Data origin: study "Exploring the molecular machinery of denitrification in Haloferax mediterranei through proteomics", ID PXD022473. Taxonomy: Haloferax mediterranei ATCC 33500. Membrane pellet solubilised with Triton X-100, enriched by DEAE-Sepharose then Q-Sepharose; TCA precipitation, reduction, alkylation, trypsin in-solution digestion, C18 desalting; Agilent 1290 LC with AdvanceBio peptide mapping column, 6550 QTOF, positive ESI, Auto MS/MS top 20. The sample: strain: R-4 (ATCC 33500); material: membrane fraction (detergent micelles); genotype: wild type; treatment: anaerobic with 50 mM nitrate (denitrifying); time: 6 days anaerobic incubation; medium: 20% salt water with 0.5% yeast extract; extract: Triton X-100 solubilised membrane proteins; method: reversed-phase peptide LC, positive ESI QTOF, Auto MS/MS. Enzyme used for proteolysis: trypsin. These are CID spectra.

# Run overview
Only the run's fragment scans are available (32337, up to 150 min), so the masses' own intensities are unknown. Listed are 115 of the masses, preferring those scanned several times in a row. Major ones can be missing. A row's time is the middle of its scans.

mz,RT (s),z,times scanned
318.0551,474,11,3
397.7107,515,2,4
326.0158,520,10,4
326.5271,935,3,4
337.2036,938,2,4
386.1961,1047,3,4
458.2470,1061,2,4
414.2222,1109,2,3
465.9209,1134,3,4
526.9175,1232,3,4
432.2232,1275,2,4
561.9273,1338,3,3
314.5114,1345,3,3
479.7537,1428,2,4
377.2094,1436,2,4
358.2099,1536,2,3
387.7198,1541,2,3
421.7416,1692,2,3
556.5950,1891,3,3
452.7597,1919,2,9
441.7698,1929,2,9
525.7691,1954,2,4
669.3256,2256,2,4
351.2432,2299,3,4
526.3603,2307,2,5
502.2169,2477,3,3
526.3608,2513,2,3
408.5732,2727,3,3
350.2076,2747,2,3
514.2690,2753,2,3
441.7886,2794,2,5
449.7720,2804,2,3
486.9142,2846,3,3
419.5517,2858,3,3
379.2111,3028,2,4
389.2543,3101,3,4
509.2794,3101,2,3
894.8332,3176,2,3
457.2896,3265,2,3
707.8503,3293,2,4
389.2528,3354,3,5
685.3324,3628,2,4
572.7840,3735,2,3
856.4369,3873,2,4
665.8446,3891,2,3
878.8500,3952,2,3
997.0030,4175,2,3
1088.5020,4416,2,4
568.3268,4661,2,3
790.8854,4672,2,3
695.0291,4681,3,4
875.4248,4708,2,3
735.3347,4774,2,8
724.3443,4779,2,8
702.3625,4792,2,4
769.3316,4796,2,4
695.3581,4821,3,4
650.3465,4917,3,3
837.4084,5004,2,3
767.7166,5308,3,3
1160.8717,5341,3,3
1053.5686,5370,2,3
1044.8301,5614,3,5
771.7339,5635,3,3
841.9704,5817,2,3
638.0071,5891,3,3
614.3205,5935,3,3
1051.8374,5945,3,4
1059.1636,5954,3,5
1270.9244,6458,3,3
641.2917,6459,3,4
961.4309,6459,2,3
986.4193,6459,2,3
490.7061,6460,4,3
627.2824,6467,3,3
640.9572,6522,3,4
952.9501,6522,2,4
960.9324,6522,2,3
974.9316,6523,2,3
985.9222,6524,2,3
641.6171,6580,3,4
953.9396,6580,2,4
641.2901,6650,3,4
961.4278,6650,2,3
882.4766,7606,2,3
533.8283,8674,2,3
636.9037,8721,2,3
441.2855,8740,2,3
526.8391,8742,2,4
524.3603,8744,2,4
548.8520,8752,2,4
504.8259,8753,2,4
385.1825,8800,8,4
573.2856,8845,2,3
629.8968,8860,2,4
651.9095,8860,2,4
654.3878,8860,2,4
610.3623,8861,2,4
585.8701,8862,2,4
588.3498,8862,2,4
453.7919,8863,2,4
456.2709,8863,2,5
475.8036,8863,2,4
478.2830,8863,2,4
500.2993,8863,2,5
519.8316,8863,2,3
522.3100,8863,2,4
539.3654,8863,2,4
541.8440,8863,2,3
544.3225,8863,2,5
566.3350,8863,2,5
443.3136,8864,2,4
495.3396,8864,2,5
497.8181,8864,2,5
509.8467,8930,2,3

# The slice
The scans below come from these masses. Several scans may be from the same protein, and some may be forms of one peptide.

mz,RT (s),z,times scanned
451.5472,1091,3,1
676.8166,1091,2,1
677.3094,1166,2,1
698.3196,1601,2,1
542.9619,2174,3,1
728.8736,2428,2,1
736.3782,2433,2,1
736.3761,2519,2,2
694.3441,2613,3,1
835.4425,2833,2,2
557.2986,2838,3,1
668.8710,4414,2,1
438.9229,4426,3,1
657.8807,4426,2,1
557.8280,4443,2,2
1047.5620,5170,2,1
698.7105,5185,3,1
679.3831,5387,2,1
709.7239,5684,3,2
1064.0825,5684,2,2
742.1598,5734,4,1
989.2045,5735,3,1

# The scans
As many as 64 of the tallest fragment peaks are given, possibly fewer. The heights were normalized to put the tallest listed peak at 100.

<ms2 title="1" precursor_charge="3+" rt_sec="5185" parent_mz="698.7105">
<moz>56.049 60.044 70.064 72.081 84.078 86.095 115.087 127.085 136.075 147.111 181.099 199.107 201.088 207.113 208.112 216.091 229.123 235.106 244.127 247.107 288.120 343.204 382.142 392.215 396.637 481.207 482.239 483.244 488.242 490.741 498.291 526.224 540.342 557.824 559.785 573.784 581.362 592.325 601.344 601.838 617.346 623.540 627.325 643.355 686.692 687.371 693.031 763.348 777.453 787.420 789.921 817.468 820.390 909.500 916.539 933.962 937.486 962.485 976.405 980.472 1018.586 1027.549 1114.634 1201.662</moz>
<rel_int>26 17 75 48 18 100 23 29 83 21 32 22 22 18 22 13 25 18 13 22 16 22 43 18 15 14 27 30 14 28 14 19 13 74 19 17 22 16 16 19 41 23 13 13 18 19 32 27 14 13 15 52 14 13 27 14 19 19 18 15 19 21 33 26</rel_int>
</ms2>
Assignment: YAM[+15.9949]VAGK[+43.0058]LSPTVSIIDIEK
Confidence in the match: probable, 85%
Other contenders: another sequence or form [outside chance, 15%]
Source protein: Nitrous-oxide reductase (nosZ, I3R9L6)
Marked peaks: 86.095 [imm. L/I], 136.075 [imm. Y], 70.064 [imm. P], 557.824 [y10(2+)], 817.468 [y7], 72.081 [imm. V], 382.142 [b3], 617.346 [y5], 1114.634 [y10], 693.031 [prec-NH3(3+)], 490.741 [b9(2+)], 763.348 [b7-NH3], 482.239 [b9-NH3(2+)], 916.539 [y8], 1201.662 [y11], 199.107 [internal PT], 147.111 [y1], 962.485 [b9-H2O], 235.106 [b2], 207.113 [a2], 60.044 [imm. S], 601.344 [y11(2+)], 592.325 [y11-H2O(2+)], 980.472 [b9], 481.207 [b4], 498.291 [internal PTVSI], 787.420 [b15-NH3(2+)], 244.127 [y4-NH3(2+)]

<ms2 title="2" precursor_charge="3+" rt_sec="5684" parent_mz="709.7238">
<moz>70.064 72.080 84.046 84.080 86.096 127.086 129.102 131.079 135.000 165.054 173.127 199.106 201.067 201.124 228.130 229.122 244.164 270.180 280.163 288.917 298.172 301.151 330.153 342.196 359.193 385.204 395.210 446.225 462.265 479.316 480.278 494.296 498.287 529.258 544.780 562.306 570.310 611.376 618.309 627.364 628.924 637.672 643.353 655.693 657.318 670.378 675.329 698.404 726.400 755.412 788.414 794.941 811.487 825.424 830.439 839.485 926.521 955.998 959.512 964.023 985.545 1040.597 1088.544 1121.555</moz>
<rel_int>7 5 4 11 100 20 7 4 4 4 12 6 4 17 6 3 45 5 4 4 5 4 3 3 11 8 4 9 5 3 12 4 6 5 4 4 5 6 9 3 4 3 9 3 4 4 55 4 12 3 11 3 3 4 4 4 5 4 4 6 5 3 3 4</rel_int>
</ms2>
Assignment: LSPTVSIIDIEK[+43.0058]LGTASDPK
Confidence in the match: probable, 90%
Source protein: Nitrous-oxide reductase (nosZ, I3R9L6)
Marked peaks: 86.096 [imm. L/I], 675.329 [y7], 244.164 [y2], 201.124 [b2], 480.278 [b5-H2O], 173.127 [a2], 359.193 [y3], 788.414 [y8], 84.080 [imm. K-NH3], 446.225 [y4], 618.309 [y6], 385.204 [internal SPTV], 129.102 [y1-H2O], 70.064 [imm. P], 199.106 [internal PT], 611.376 [internal PTVSII], 498.287 [b5], 964.023 [y18(2+)], 926.521 [b9], 298.172 [b3], 72.080 [imm. V], 529.258 [internal DIEK[+43.0058]], 270.180 [a3], 84.046 [imm. E-H2O], 301.151 [y6-NH3(2+)], 698.404 [b7], 280.163 [b3-H2O], 670.378 [b12(2+)], 959.512 [y9], 544.780 [y10(2+)], 657.318 [y7-H2O], 1088.544 [y10], 811.487 [b8]

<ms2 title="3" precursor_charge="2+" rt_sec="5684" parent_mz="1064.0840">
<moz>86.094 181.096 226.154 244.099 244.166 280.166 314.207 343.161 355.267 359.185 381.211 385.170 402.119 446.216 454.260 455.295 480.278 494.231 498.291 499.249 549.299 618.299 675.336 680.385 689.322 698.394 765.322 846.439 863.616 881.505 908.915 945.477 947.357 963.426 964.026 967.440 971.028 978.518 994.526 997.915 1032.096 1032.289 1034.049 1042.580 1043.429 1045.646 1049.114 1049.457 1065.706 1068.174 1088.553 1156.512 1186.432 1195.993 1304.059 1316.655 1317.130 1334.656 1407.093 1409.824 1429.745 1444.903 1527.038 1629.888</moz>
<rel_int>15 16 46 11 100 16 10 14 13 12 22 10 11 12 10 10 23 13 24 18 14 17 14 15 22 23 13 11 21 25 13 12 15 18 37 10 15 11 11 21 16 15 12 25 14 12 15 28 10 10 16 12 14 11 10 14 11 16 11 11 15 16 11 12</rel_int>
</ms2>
Assignment: LSPTVSIIDIEK[+43.0058]LGTASDPK
Confidence in the match: uncertain, 40%
Other contenders: another sequence or form [uncertain, 60%]
Source protein: Nitrous-oxide reductase (nosZ, I3R9L6), if the peptide is right
Marked peaks: 244.166 [y2], 226.154 [y2-H2O], 964.026 [y18(2+)], 498.291 [b5], 480.278 [b5-H2O], 381.211 [b4-H2O], 499.249 [y5-H2O], 618.299 [y6], 1088.553 [y10], 280.166 [b3-H2O], 86.094 [imm. L/I], 1429.745 [y13], 680.385 [b7-H2O], 675.336 [y7], 1316.655 [y12], 446.216 [y4], 1629.888 [y15], 314.207 [internal SII]

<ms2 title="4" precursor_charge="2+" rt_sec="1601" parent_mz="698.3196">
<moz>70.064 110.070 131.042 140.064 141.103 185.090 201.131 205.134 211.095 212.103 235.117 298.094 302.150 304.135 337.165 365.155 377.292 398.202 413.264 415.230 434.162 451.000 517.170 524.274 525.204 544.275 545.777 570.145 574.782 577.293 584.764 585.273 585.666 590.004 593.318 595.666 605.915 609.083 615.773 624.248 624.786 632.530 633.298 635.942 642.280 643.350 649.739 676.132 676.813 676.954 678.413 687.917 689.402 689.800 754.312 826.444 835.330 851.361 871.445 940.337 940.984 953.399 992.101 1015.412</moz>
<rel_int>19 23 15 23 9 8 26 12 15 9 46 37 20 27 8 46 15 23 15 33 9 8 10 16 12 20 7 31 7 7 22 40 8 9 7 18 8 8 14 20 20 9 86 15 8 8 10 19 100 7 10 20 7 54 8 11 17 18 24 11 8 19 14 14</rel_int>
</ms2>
Assignment: [+43.0058]-SPHC[+57.0215]VEVEPNGK
Confidence in the match: probable, 85%
Other contenders: another sequence or form [outside chance, 15%]
Source protein: Nitrous-oxide reductase (nosZ, I3R9L6)
Marked peaks: 633.298 [y11(2+)], 689.800 [prec-NH3(2+)], 365.155 [b3], 415.230 [y4], 871.445 [y8], 398.202 [y4-NH3], 110.070 [imm. H], 584.764 [y10(2+)], 624.786 [y11-NH3(2+)], 624.248 [b5], 544.275 [y5], 70.064 [imm. P], 337.165 [a3], 643.350 [y6]

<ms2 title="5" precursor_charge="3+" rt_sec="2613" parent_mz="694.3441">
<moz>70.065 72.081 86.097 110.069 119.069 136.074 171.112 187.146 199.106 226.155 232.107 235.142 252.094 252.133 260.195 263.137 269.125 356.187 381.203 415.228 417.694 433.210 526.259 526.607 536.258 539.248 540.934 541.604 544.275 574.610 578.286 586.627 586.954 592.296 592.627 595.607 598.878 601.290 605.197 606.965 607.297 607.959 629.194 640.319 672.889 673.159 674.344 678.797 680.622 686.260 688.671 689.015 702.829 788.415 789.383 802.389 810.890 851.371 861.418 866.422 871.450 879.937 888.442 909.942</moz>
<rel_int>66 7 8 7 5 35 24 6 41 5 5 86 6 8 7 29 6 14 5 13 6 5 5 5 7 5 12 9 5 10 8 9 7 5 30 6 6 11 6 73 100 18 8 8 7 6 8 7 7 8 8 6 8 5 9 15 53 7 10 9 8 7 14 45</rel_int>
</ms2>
Assignment: YVPTPK[+43.0058]SPHC[+57.0215]VEVEPNGK
Confidence in the match: uncertain, 40%
Other contenders: another sequence or form [uncertain, 60%]
Source protein: Nitrous-oxide reductase (nosZ, I3R9L6), if the peptide is right
Marked peaks: 607.297 [y16(3+) isotope], 235.142 [a2], 606.965 [y16(3+)], 70.065 [imm. P], 810.890 [y14(2+)], 909.942 [y16(2+)], 136.074 [imm. Y], 263.137 [b2], 802.389 [y14-NH3(2+)], 415.228 [y4], 861.418 [y15(2+)], 574.610 [y15(3+)], 688.671 [prec-NH3(3+)], 871.450 [y8], 72.081 [imm. V], 110.069 [imm. H], 269.125 [internal PNG], 526.259 [y5-H2O], 544.275 [y5]

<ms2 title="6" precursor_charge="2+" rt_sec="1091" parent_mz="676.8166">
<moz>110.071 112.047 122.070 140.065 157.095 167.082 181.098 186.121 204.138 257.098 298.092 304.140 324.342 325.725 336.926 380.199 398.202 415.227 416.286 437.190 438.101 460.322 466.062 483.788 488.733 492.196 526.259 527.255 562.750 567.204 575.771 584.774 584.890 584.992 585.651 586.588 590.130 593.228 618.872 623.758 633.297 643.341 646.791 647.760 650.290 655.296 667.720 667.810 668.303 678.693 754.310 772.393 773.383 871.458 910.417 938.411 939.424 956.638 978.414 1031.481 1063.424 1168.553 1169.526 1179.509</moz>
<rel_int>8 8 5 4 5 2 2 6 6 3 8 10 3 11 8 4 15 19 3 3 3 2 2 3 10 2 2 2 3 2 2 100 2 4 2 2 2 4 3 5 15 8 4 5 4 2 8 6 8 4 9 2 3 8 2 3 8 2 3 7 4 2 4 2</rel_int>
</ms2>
Compared with scan 4, this peptide measures about 43.01 Da lighter. Shared peaks include that scan's y4, y6, y8, y10(2+) and y11(2+).
Assignment: SPHC[+57.0215]VEVEPNGK
Confidence in the match: secure, 99%
Source protein: Nitrous-oxide reductase (nosZ, I3R9L6)
Marked peaks: 584.774 [y10(2+)], 415.227 [y4], 633.297 [y11(2+)], 398.202 [y4-NH3], 304.140 [b3-H2O], 110.071 [imm. H], 871.458 [y8], 643.341 [y6], 668.303 [prec-NH3(2+)], 1031.481 [y9], 204.138 [y2], 667.810 [prec-H2O(2+)], 157.095 [a2], 938.411 [b8], 772.393 [y7], 527.255 [y5-NH3], 575.771 [y10-H2O(2+)], 167.082 [b2-H2O], 910.417 [a8], 526.259 [y5-H2O], 1168.553 [y10]

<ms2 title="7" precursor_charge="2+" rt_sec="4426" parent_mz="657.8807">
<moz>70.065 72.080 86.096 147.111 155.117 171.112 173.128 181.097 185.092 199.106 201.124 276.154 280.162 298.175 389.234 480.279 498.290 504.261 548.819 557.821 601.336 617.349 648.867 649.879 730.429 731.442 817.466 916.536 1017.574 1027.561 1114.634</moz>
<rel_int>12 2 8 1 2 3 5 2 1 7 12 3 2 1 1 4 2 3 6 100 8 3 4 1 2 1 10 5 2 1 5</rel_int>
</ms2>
Against scan 2, this peptide measures about 812.40 Da lighter. Shared peaks include that scan's b2, b3 and b5. Moved by the same mass, divided by the ion's charge: scan 2's y9 to 147.111 (y1 here), y18(2+) to 557.821 (y10(2+) here).
Assignment: LSPTVSIIDIEK
Confidence in the match: secure, 99%
Source protein: Nitrous-oxide reductase (nosZ, I3R9L6)
Marked peaks: 557.821 [y10(2+)], 70.065 [imm. P], 201.124 [b2], 817.466 [y7], 601.336 [y11(2+)], 86.096 [imm. L/I], 199.106 [internal PT], 548.819 [y10-H2O(2+)], 916.536 [y8], 173.128 [a2], 1114.634 [y10], 648.867 [prec-H2O(2+)], 480.279 [b5-H2O], 504.261 [y4], 617.349 [y5], 276.154 [y2], 171.112 [internal PT-CO], 181.097 [internal PT-H2O], 1017.574 [y9], 498.290 [b5], 72.080 [imm. V], 280.162 [b3-H2O], 730.429 [y6], 147.111 [y1], 298.175 [b3], 389.234 [y3], 185.092 [internal SP]

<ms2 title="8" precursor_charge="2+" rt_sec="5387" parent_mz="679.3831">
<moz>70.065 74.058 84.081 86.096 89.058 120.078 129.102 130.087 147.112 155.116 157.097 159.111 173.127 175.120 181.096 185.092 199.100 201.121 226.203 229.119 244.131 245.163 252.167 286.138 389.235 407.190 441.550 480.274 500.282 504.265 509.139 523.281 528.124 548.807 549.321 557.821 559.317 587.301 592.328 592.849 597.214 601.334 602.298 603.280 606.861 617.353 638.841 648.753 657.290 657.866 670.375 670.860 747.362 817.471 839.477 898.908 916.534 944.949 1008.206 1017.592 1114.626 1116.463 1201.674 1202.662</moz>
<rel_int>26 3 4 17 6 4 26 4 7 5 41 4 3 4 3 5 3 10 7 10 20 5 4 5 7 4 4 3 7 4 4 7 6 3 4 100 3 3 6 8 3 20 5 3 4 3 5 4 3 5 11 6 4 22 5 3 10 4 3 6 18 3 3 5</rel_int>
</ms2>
Relative to scan 7, this peptide measures about 43.00 Da heavier. Shared peaks include that scan's y4, y5, y7, y8, y9, y10, y10(2+) and y11(2+). Shifted by that mass: that scan's b2 to 244.131.
Assignment: [+43.0058]-LSPTVSIIDIEK
Confidence in the match: probable, 85%
Other contenders: another sequence or form [outside chance, 15%]
Source protein: Nitrous-oxide reductase (nosZ, I3R9L6)
Marked peaks: 557.821 [y10(2+)], 157.097 [b1], 129.102 [a1], 70.065 [imm. P], 817.471 [y7], 244.131 [b2], 601.334 [y11(2+)], 1114.626 [y10], 86.096 [imm. L/I], 670.375 [prec-H2O(2+)], 229.119 [internal ID], 916.534 [y8], 389.235 [y3], 147.112 [y1], 523.281 [b5-H2O], 500.282 [y9-H2O(2+)], 1017.592 [y9], 670.860 [prec-NH3(2+)], 592.328 [y11-H2O(2+)], 185.092 [internal SP], 286.138 [internal SPT], 504.265 [y4], 130.087 [y1-NH3], 84.081 [imm. K-NH3], 617.353 [y5], 1201.674 [y11], 548.807 [y10-H2O(2+)]

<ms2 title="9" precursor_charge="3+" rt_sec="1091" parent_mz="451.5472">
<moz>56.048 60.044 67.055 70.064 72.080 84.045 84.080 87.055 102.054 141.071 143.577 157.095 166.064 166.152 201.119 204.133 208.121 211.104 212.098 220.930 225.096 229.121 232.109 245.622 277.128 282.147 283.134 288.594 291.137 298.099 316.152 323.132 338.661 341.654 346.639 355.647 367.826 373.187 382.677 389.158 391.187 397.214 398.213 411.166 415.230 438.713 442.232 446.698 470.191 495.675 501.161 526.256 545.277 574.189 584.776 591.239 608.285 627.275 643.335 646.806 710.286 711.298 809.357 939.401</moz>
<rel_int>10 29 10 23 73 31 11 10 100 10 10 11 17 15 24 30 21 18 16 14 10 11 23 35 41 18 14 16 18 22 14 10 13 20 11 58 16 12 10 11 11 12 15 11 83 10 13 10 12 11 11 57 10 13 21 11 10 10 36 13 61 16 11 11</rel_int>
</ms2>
The same neutral mass as scan 6, at another charge and at about the same time. Shared peaks include that scan's y2, y4, y6 and y10(2+).
Assignment: SPHC[+57.0215]VEVEPNGK
Confidence in the match: probable, 90%
Source protein: Nitrous-oxide reductase (nosZ, I3R9L6)
Marked peaks: 102.054 [imm. E], 415.230 [y4], 72.080 [imm. V], 710.286 [b6], 355.647 [b6(2+)], 526.256 [y5-H2O], 643.335 [y6], 84.045 [imm. E-H2O], 204.133 [y2], 60.044 [a1], 70.064 [imm. P], 208.121 [y4(2+)], 584.776 [y10(2+)], 809.357 [b7], 346.639 [b6-H2O(2+)], 84.080 [imm. K-NH3], 157.095 [a2], 87.055 [imm. N]

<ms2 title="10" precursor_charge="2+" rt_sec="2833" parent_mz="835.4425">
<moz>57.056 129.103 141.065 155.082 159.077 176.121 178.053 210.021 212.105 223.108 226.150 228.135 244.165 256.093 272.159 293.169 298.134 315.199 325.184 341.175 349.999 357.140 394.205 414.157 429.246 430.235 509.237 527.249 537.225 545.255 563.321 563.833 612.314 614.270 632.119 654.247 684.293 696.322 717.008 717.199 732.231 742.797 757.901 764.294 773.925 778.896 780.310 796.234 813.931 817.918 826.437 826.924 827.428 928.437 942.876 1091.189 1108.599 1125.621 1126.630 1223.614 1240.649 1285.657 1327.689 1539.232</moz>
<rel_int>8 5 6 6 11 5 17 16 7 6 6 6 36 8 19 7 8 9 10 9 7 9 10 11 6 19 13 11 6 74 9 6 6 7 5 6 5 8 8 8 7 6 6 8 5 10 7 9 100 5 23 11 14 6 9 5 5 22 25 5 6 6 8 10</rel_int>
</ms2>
Assignment: LGTASDPK[+43.0058]DTIVGQPK
Confidence in the match: favoured, 75%
Other contenders: another sequence or form [outside chance, 25%]
Source protein: Nitrous-oxide reductase (nosZ, I3R9L6), if the peptide is right
Marked peaks: 545.255 [b6], 244.165 [y2], 1126.630 [y10 isotope], 826.437 [prec-H2O(2+)], 1125.621 [y10], 272.159 [b3], 430.235 [b5], 827.428 [prec-NH3(2+) isotope], 826.924 [prec-NH3(2+)], 527.249 [b6-H2O], 325.184 [b4-H2O], 778.896 [y15(2+)], 563.321 [y10(2+)], 1327.689 [y12], 1240.649 [y11], 928.437 [b9], 429.246 [y4], 612.314 [b12-H2O(2+)], 1108.599 [y10-NH3], 129.103 [y1-H2O], 1223.614 [b12-H2O]

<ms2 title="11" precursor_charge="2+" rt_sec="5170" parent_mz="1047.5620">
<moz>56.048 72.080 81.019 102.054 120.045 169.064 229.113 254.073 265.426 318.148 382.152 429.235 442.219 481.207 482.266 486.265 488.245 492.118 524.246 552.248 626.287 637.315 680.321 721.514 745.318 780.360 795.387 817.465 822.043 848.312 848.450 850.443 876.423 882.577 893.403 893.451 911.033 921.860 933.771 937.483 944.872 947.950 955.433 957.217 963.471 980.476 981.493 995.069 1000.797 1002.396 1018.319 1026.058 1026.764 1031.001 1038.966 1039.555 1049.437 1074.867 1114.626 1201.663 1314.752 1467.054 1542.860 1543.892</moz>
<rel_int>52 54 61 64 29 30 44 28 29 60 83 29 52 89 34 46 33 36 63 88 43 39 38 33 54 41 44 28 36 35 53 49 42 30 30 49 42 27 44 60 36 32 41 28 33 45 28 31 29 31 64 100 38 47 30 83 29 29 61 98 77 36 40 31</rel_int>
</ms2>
Assignment: YAM[+15.9949]VAGK[+43.0058]LSPTVSIIDIEK
Confidence in the match: uncertain, 40%
Other contenders: another sequence or form [uncertain, 60%]
Source protein: Nitrous-oxide reductase (nosZ, I3R9L6), if the peptide is right
Marked peaks: 1201.663 [y11], 481.207 [b4], 552.248 [b5], 1314.752 [y12], 102.054 [imm. E], 524.246 [a5], 1114.626 [y10], 318.148 [internal AM[+15.9949]V], 72.080 [imm. V], 893.451 [b8], 486.265 [y4-H2O], 980.476 [b9], 876.423 [b8-NH3], 780.360 [b7], 1542.860 [y14], 488.245 [b5-CH4SO], 963.471 [b9-NH3], 429.235 [internal SIID], 817.465 [y7]

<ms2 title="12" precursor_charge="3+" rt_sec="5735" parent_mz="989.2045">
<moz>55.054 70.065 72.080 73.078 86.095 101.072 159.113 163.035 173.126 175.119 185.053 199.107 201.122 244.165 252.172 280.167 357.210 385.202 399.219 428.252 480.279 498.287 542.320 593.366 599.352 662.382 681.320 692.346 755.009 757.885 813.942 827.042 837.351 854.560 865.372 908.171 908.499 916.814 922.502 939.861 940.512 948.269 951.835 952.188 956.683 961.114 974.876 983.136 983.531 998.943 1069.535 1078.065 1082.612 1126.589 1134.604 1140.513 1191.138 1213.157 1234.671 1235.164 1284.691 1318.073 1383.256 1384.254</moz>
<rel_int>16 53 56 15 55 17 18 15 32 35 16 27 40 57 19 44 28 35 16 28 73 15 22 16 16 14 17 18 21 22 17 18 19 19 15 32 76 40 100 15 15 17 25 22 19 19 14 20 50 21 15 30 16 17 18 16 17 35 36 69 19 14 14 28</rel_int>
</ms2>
Assignment: LSPTVSIIDIEK[+43.0058]LGTASDPKDTIVGQPK
Confidence in the match: outside chance, 35%
Other contenders: another sequence or form [favoured, 65%]
Source protein: Nitrous-oxide reductase (nosZ, I3R9L6), if the peptide is right
Marked peaks: 922.502 [y26(3+)], 908.499 [b9-H2O], 480.279 [b5-H2O], 1235.164 [y23(2+) isotope], 244.165 [y2], 72.080 [imm. V], 86.095 [imm. L/I], 70.065 [imm. P], 983.531 [prec-NH3(3+)], 280.167 [b3-H2O], 201.122 [b2], 1234.671 [y23(2+)], 173.126 [a2], 1078.065 [y20(2+)], 199.107 [internal PT], 1284.691 [y12], 1134.604 [y21(2+)], 1191.138 [y22(2+)], 813.942 [y16(2+)], 101.072 [imm. Q], 1082.612 [y10], 399.219 [b4], 1069.535 [y20-NH3(2+)], 498.287 [b5], 1383.256 [y26(2+)]

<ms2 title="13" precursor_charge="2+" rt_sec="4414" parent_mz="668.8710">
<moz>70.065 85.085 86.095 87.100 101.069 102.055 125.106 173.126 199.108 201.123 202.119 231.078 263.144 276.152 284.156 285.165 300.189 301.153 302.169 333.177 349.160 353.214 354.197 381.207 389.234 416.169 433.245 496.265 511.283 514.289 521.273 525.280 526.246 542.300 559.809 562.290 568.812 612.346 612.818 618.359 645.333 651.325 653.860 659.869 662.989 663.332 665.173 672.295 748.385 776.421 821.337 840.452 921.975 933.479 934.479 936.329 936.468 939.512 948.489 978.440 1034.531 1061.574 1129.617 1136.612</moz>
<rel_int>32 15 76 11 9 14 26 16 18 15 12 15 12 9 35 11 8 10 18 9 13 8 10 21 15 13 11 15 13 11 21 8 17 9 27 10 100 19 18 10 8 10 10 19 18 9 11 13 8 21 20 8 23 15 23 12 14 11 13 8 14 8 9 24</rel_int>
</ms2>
Assignment: unassigned

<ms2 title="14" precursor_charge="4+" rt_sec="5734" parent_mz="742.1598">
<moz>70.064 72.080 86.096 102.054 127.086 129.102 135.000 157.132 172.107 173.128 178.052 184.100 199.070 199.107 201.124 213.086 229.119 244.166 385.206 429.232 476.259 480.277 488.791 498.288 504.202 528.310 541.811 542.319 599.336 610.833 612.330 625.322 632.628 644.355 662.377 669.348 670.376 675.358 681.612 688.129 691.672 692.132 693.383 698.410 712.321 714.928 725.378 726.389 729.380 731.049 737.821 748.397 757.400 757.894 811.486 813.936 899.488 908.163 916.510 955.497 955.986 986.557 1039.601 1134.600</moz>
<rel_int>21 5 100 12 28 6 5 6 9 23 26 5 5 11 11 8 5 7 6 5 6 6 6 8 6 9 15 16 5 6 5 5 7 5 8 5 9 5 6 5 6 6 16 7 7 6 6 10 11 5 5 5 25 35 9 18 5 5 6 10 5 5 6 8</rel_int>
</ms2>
Assignment: LSPTVSIIDIEK[+43.0058]LGTASDPKDTIVGQPK
Confidence in the match: uncertain, 40%
Other contenders: another sequence or form [uncertain, 60%]
Source protein: Nitrous-oxide reductase (nosZ, I3R9L6), if the peptide is right
Marked peaks: 86.096 [imm. L/I], 757.400 [y15(2+)], 173.128 [a2], 70.064 [imm. P], 813.936 [y16(2+)], 541.811 [y10(2+)], 102.054 [imm. E], 201.124 [b2], 199.107 [internal PT], 955.497 [y18-NH3(2+)], 670.376 [b12(2+)], 528.310 [y5], 811.486 [b8], 498.288 [b5], 213.086 [internal DP], 1134.600 [y21(2+)], 244.166 [y2], 698.410 [b7], 692.132 [y26(4+)], 129.102 [y1-H2O], 1039.601 [b10], 385.206 [internal SPTV], 480.277 [b5-H2O], 599.336 [y11(2+)], 899.488 [y17(2+)], 229.119 [internal ID], 669.348 [y13-H2O(2+)], 748.397 [y15-H2O(2+)], 72.080 [imm. V], 908.163 [b26(3+)], 429.232 [y8(2+)]

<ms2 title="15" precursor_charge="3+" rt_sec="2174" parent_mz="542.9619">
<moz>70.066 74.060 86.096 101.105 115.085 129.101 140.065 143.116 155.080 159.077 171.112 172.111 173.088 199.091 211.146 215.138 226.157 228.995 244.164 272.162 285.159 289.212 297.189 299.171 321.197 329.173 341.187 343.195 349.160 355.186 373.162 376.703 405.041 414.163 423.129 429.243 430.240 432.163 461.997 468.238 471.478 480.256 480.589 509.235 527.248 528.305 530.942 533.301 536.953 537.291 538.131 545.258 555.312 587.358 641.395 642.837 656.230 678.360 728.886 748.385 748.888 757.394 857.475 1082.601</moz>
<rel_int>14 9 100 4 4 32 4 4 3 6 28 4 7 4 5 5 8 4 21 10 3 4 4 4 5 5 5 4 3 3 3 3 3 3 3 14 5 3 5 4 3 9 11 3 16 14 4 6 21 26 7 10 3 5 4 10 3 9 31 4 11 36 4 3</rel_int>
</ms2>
Assignment: LGTASDPKDTIVGQPK
Confidence in the match: secure, 99%
Source protein: Nitrous-oxide reductase (nosZ, I3R9L6)
Marked peaks: 86.096 [imm. L/I], 757.394 [y15(2+)], 129.101 [y1-H2O], 728.886 [y14(2+)], 171.112 [b2], 537.291 [prec-NH3(3+)], 536.953 [prec-H2O(3+)], 244.164 [y2], 527.248 [b6-H2O], 528.305 [y5], 429.243 [y4], 70.066 [imm. P], 748.888 [y15-NH3(2+)], 642.837 [y12(2+)], 545.258 [b6], 272.162 [b3], 678.360 [y13(2+)], 74.060 [y1(2+)], 159.077 [internal GT], 533.301 [y10-NH3(2+)], 321.197 [y6(2+)], 215.138 [internal TI], 857.475 [y8], 641.395 [y6], 143.116 [a2], 101.105 [imm. K], 343.195 [b4], 748.385 [y15-H2O(2+)], 555.312 [internal PKDTI], 1082.601 [y10], 376.703 [b8-H2O(2+)]

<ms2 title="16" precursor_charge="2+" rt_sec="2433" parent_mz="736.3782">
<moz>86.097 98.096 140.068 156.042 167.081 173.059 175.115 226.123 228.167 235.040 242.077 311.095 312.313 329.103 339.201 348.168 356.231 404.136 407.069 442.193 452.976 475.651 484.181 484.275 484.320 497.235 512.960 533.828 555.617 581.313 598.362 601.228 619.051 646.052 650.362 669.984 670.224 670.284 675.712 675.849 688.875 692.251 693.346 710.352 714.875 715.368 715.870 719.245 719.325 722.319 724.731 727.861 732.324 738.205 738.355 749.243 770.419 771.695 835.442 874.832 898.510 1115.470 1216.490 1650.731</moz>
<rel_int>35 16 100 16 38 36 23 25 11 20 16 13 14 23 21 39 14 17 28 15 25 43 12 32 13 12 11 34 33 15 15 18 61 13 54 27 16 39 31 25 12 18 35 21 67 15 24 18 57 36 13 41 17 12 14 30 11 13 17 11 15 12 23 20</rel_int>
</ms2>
Assignment: [+43.0058]-ESSLNKGDNPIVR
Confidence in the match: outside chance, 35%
Other contenders: another sequence or form [favoured, 65%]
Source protein: Nitrous-oxide reductase (nosZ, I3R9L6), if the peptide is right
Marked peaks: 650.362 [y12(2+)], 727.861 [prec-NH3(2+)], 173.059 [b1], 86.097 [imm. L/I], 329.103 [b3-H2O], 242.077 [b2-H2O], 598.362 [y5], 898.510 [y8], 442.193 [b4-H2O], 484.320 [y4], 770.419 [y7]

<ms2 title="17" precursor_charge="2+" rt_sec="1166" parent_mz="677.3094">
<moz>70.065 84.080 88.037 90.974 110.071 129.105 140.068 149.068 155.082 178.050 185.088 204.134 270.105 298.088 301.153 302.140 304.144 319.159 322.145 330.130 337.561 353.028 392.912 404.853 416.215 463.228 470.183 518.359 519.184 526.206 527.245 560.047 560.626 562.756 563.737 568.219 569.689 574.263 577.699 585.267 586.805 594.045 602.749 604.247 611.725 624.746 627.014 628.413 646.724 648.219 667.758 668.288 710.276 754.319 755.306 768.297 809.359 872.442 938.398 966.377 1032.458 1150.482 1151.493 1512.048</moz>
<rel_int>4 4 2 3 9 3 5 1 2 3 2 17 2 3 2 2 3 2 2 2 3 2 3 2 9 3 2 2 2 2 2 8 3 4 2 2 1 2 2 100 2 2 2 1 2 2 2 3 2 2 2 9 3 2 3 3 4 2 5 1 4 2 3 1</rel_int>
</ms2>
Compared with scan 9, this peptide measures about 0.98 Da heavier. Recurring here: scan 9's b7 and y2. Moved by the same mass, divided by the ion's charge: that scan's y4 to 416.215, y10(2+) to 585.267.
Assignment: SPHC[+57.0215]VEVEPN[+0.9840]GK
Confidence in the match: secure, 99%
Source protein: Nitrous-oxide reductase (nosZ, I3R9L6)
Marked peaks: 585.267 [y10(2+)], 204.134 [y2], 110.071 [imm. H], 416.215 [y4], 938.398 [b8], 1032.458 [y9], 809.359 [b7], 70.065 [imm. P], 84.080 [imm. K-NH3], 1151.493 [y10-H2O], 304.144 [b3-H2O], 872.442 [y8], 270.105 [internal PN[+0.9840]G], 319.159 [y3], 302.140 [y3-NH3], 1150.482 [b10], 526.206 [internal HC[+57.0215]VE], 527.245 [y5-H2O], 322.145 [b3], 604.247 [b11(2+)]

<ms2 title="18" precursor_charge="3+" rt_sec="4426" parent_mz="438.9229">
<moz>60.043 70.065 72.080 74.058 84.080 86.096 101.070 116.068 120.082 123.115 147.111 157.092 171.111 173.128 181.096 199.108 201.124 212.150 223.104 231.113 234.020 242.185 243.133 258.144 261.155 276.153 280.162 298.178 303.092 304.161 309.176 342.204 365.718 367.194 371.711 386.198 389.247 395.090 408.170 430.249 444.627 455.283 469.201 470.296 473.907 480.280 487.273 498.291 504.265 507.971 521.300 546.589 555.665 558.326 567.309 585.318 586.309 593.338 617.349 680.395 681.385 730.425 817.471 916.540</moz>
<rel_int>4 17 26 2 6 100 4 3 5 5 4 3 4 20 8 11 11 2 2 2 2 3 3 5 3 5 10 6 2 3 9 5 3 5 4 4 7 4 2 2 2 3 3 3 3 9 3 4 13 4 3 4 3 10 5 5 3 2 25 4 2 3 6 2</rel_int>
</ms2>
The same neutral mass as scan 7, in a different charge state and at about the same time. Recurring here: that scan's b5, y1, y2, y4, y5, y6, y7 and y8.
Assignment: LSPTVSIIDIEK
Confidence in the match: secure, 99%
Source protein: Nitrous-oxide reductase (nosZ, I3R9L6)
Marked peaks: 86.096 [imm. L/I], 72.080 [imm. V], 617.349 [y5], 173.128 [a2], 70.065 [imm. P], 504.265 [y4], 199.108 [internal PT], 201.124 [b2], 280.162 [b3-H2O], 309.176 [y5(2+)], 480.280 [b5-H2O], 181.096 [internal PT-H2O], 389.247 [y3], 817.471 [y7], 84.080 [imm. K-NH3], 298.178 [b3], 276.153 [y2], 258.144 [y2-H2O], 342.204 [internal IID], 567.309 [b6-H2O], 585.318 [b6], 147.111 [y1], 498.291 [b5], 171.111 [internal PT-CO], 680.395 [b7-H2O], 60.043 [imm. S], 243.133 [internal IE], 365.718 [y6(2+)], 455.283 [internal IIDI], 730.425 [y6], 470.296 [a5], 916.540 [y8], 74.058 [imm. T]

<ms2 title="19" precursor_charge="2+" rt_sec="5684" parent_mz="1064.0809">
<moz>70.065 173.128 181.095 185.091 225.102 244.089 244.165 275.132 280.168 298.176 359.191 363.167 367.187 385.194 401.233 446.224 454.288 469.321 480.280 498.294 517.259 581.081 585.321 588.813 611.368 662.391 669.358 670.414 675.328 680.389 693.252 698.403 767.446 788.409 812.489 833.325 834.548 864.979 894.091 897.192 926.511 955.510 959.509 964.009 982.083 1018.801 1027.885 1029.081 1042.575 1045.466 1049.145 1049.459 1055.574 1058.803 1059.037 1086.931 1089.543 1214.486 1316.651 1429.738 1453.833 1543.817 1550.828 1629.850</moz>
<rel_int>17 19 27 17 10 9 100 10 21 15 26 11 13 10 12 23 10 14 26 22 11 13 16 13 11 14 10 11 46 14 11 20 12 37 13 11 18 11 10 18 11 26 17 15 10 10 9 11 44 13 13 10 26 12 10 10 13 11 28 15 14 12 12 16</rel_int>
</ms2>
Same neutral mass as scan 2, in a different charge state and at about the same time. Recurring here: scan 2's b9, y2, y3, y4, y7, y8, y9 and y18(2+).
Assignment: LSPTVSIIDIEK[+43.0058]LGTASDPK
Confidence in the match: probable, 90%
Source protein: Nitrous-oxide reductase (nosZ, I3R9L6)
Marked peaks: 244.165 [y2], 675.328 [y7], 788.409 [y8], 1316.651 [y12], 1055.574 [prec-NH3(2+)], 955.510 [y18-NH3(2+)], 359.191 [y3], 480.280 [b5-H2O], 446.224 [y4], 498.294 [b5], 280.168 [b3-H2O], 698.403 [b7], 173.128 [a2], 70.065 [imm. P], 959.509 [y9], 185.091 [internal SP], 585.321 [b6], 1629.850 [y15], 964.009 [y18(2+)], 1429.738 [y13], 298.176 [b3], 680.389 [b7-H2O], 670.414 [a7], 517.259 [y5], 864.979 [y16(2+)], 926.511 [b9]

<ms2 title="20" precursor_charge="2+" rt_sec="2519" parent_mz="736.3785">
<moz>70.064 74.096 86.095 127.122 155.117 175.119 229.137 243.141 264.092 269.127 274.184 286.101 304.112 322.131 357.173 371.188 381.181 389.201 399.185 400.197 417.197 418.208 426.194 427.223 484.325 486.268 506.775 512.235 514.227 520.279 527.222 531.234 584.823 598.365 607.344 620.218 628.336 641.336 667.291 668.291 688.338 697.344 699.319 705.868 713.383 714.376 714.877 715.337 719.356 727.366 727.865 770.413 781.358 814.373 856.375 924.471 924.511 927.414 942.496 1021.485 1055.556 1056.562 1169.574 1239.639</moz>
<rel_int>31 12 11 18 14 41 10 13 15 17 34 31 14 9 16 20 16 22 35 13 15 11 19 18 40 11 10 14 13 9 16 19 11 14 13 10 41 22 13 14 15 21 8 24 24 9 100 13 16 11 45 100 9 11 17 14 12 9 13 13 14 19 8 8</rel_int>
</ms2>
Assignment: ESSLNK[+43.0058]GDNPIVR
Confidence in the match: probable, 85%
Other contenders: another sequence or form [outside chance, 15%]
Source protein: Nitrous-oxide reductase (nosZ, I3R9L6)
Marked peaks: 770.413 [y7], 727.865 [prec-NH3(2+)], 628.336 [y11(2+)], 175.119 [y1], 484.325 [y4], 399.185 [b4-H2O], 274.184 [y2], 70.064 [imm. P], 286.101 [b3-H2O], 713.383 [y6], 389.201 [a4], 531.234 [b5], 856.375 [b8-H2O], 417.197 [b4], 304.112 [b3], 598.365 [y5], 1055.556 [y9], 727.366 [prec-H2O(2+)], 486.268 [internal SLNK[+43.0058]], 584.823 [y10(2+)], 86.095 [imm. L/I]

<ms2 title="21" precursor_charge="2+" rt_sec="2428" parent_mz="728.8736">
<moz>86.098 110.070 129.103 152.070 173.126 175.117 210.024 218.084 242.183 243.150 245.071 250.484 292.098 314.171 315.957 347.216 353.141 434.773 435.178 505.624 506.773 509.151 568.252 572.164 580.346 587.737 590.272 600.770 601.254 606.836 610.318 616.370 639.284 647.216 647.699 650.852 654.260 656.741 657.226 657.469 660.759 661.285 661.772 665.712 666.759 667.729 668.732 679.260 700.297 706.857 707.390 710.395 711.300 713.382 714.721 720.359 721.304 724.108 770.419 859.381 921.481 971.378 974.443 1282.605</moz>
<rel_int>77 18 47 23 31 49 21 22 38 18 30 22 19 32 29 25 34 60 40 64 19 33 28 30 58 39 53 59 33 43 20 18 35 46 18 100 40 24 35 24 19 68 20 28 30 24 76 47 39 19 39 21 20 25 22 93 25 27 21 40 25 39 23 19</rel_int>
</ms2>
Assignment: ES[+27.9949]SLNKGDNPIVR
Confidence in the match: outside chance, 35%
Other contenders: another sequence or form [favoured, 65%]
Source protein: Nitrous-oxide reductase (nosZ, I3R9L6), if the peptide is right
Marked peaks: 720.359 [prec-NH3(2+)], 86.098 [imm. L/I], 175.117 [y1], 606.836 [y11(2+)], 859.381 [b8], 245.071 [b2], 713.382 [y6], 770.419 [y7], 1282.605 [b12], 506.773 [y9(2+)]

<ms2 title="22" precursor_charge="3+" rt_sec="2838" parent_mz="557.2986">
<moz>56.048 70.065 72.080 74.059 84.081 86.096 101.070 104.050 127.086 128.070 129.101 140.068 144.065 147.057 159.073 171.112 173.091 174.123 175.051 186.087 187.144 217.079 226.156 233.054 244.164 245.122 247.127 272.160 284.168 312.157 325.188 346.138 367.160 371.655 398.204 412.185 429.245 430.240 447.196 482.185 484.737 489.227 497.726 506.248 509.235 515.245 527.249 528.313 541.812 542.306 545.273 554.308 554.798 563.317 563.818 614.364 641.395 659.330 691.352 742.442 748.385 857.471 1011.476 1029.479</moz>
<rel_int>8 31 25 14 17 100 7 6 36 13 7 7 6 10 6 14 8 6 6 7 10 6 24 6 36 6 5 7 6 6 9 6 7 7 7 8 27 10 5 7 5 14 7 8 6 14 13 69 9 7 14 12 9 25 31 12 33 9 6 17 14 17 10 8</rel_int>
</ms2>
Assignment: not identified

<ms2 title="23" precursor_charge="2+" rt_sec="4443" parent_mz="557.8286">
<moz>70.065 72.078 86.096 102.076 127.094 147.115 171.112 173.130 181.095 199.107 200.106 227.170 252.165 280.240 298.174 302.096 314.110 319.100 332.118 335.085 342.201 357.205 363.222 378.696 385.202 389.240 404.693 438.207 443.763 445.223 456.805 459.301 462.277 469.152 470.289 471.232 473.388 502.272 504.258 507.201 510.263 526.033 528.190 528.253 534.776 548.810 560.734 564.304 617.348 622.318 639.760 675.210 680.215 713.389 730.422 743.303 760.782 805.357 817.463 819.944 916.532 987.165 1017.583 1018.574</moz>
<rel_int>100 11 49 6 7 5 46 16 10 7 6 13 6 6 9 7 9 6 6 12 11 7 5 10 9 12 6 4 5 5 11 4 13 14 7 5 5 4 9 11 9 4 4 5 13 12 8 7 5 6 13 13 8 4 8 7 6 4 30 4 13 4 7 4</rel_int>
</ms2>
Compared with scan 7, this peptide measures about 200.10 Da lighter. The peaks in common include that scan's y1, y3, y4, y5, y6, y7, y8 and y9.
Assignment: PTVSIIDIEK
Confidence in the match: probable, 90%
Source protein: Nitrous-oxide reductase (nosZ, I3R9L6)
Marked peaks: 70.065 [imm. P], 86.096 [imm. L/I], 171.112 [a2], 817.463 [y7], 916.532 [y8], 548.810 [prec-H2O(2+)], 389.240 [y3], 72.078 [imm. V], 342.201 [internal IID], 181.095 [b2-H2O], 298.174 [b3], 385.202 [b4], 504.258 [y4], 730.422 [y6], 199.107 [b2], 1017.583 [y9], 357.205 [y6-NH3(2+)], 147.115 [y1], 617.348 [y5]

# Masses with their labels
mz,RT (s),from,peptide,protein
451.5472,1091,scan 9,SPHC[+57.0215]VEVEPNGK,nosZ
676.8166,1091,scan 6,SPHC[+57.0215]VEVEPNGK,nosZ
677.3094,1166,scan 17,SPHC[+57.0215]VEVEPN[+0.9840]GK,nosZ
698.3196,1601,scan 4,[+43.0058]-SPHC[+57.0215]VEVEPNGK,nosZ
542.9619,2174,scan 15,LGTASDPKDTIVGQPK,nosZ
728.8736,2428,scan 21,ES[+27.9949]SLNKGDNPIVR (only a guess),"nosZ, if the peptide is right"
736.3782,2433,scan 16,[+43.0058]-ESSLNKGDNPIVR (only a guess),"nosZ, if the peptide is right"
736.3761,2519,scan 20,ESSLNK[+43.0058]GDNPIVR,nosZ
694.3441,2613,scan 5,YVPTPK[+43.0058]SPHC[+57.0215]VEVEPNGK (only a guess),"nosZ, if the peptide is right"
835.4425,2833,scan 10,LGTASDPK[+43.0058]DTIVGQPK (uncertain),"nosZ, if the peptide is right"
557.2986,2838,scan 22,unlabelled,-
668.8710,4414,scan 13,unlabelled,-
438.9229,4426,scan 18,LSPTVSIIDIEK,nosZ
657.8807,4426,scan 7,LSPTVSIIDIEK,nosZ
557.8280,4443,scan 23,PTVSIIDIEK,nosZ
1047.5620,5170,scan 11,YAM[+15.9949]VAGK[+43.0058]LSPTVSIIDIEK (only a guess),"nosZ, if the peptide is right"
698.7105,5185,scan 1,YAM[+15.9949]VAGK[+43.0058]LSPTVSIIDIEK,nosZ
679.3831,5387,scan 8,[+43.0058]-LSPTVSIIDIEK,nosZ
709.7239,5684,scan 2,LSPTVSIIDIEK[+43.0058]LGTASDPK,nosZ
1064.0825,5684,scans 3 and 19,LSPTVSIIDIEK[+43.0058]LGTASDPK,nosZ
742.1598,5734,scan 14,LSPTVSIIDIEK[+43.0058]LGTASDPKDTIVGQPK (only a guess),"nosZ, if the peptide is right"
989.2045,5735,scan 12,LSPTVSIIDIEK[+43.0058]LGTASDPKDTIVGQPK (only a guess),"nosZ, if the peptide is right"

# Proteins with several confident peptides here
- Scans 1, 2, 4, 6, 7, 8, 9, 15, 17, 18, 19, 20 and 23: 7 peptides of Nitrous-oxide reductase (nosZ, I3R9L6). These scans cover residues 343-355 and 362-408 of its 670 residues. Scans 3, 5, 10, 11, 12, 14, 16 and 21 may belong here too.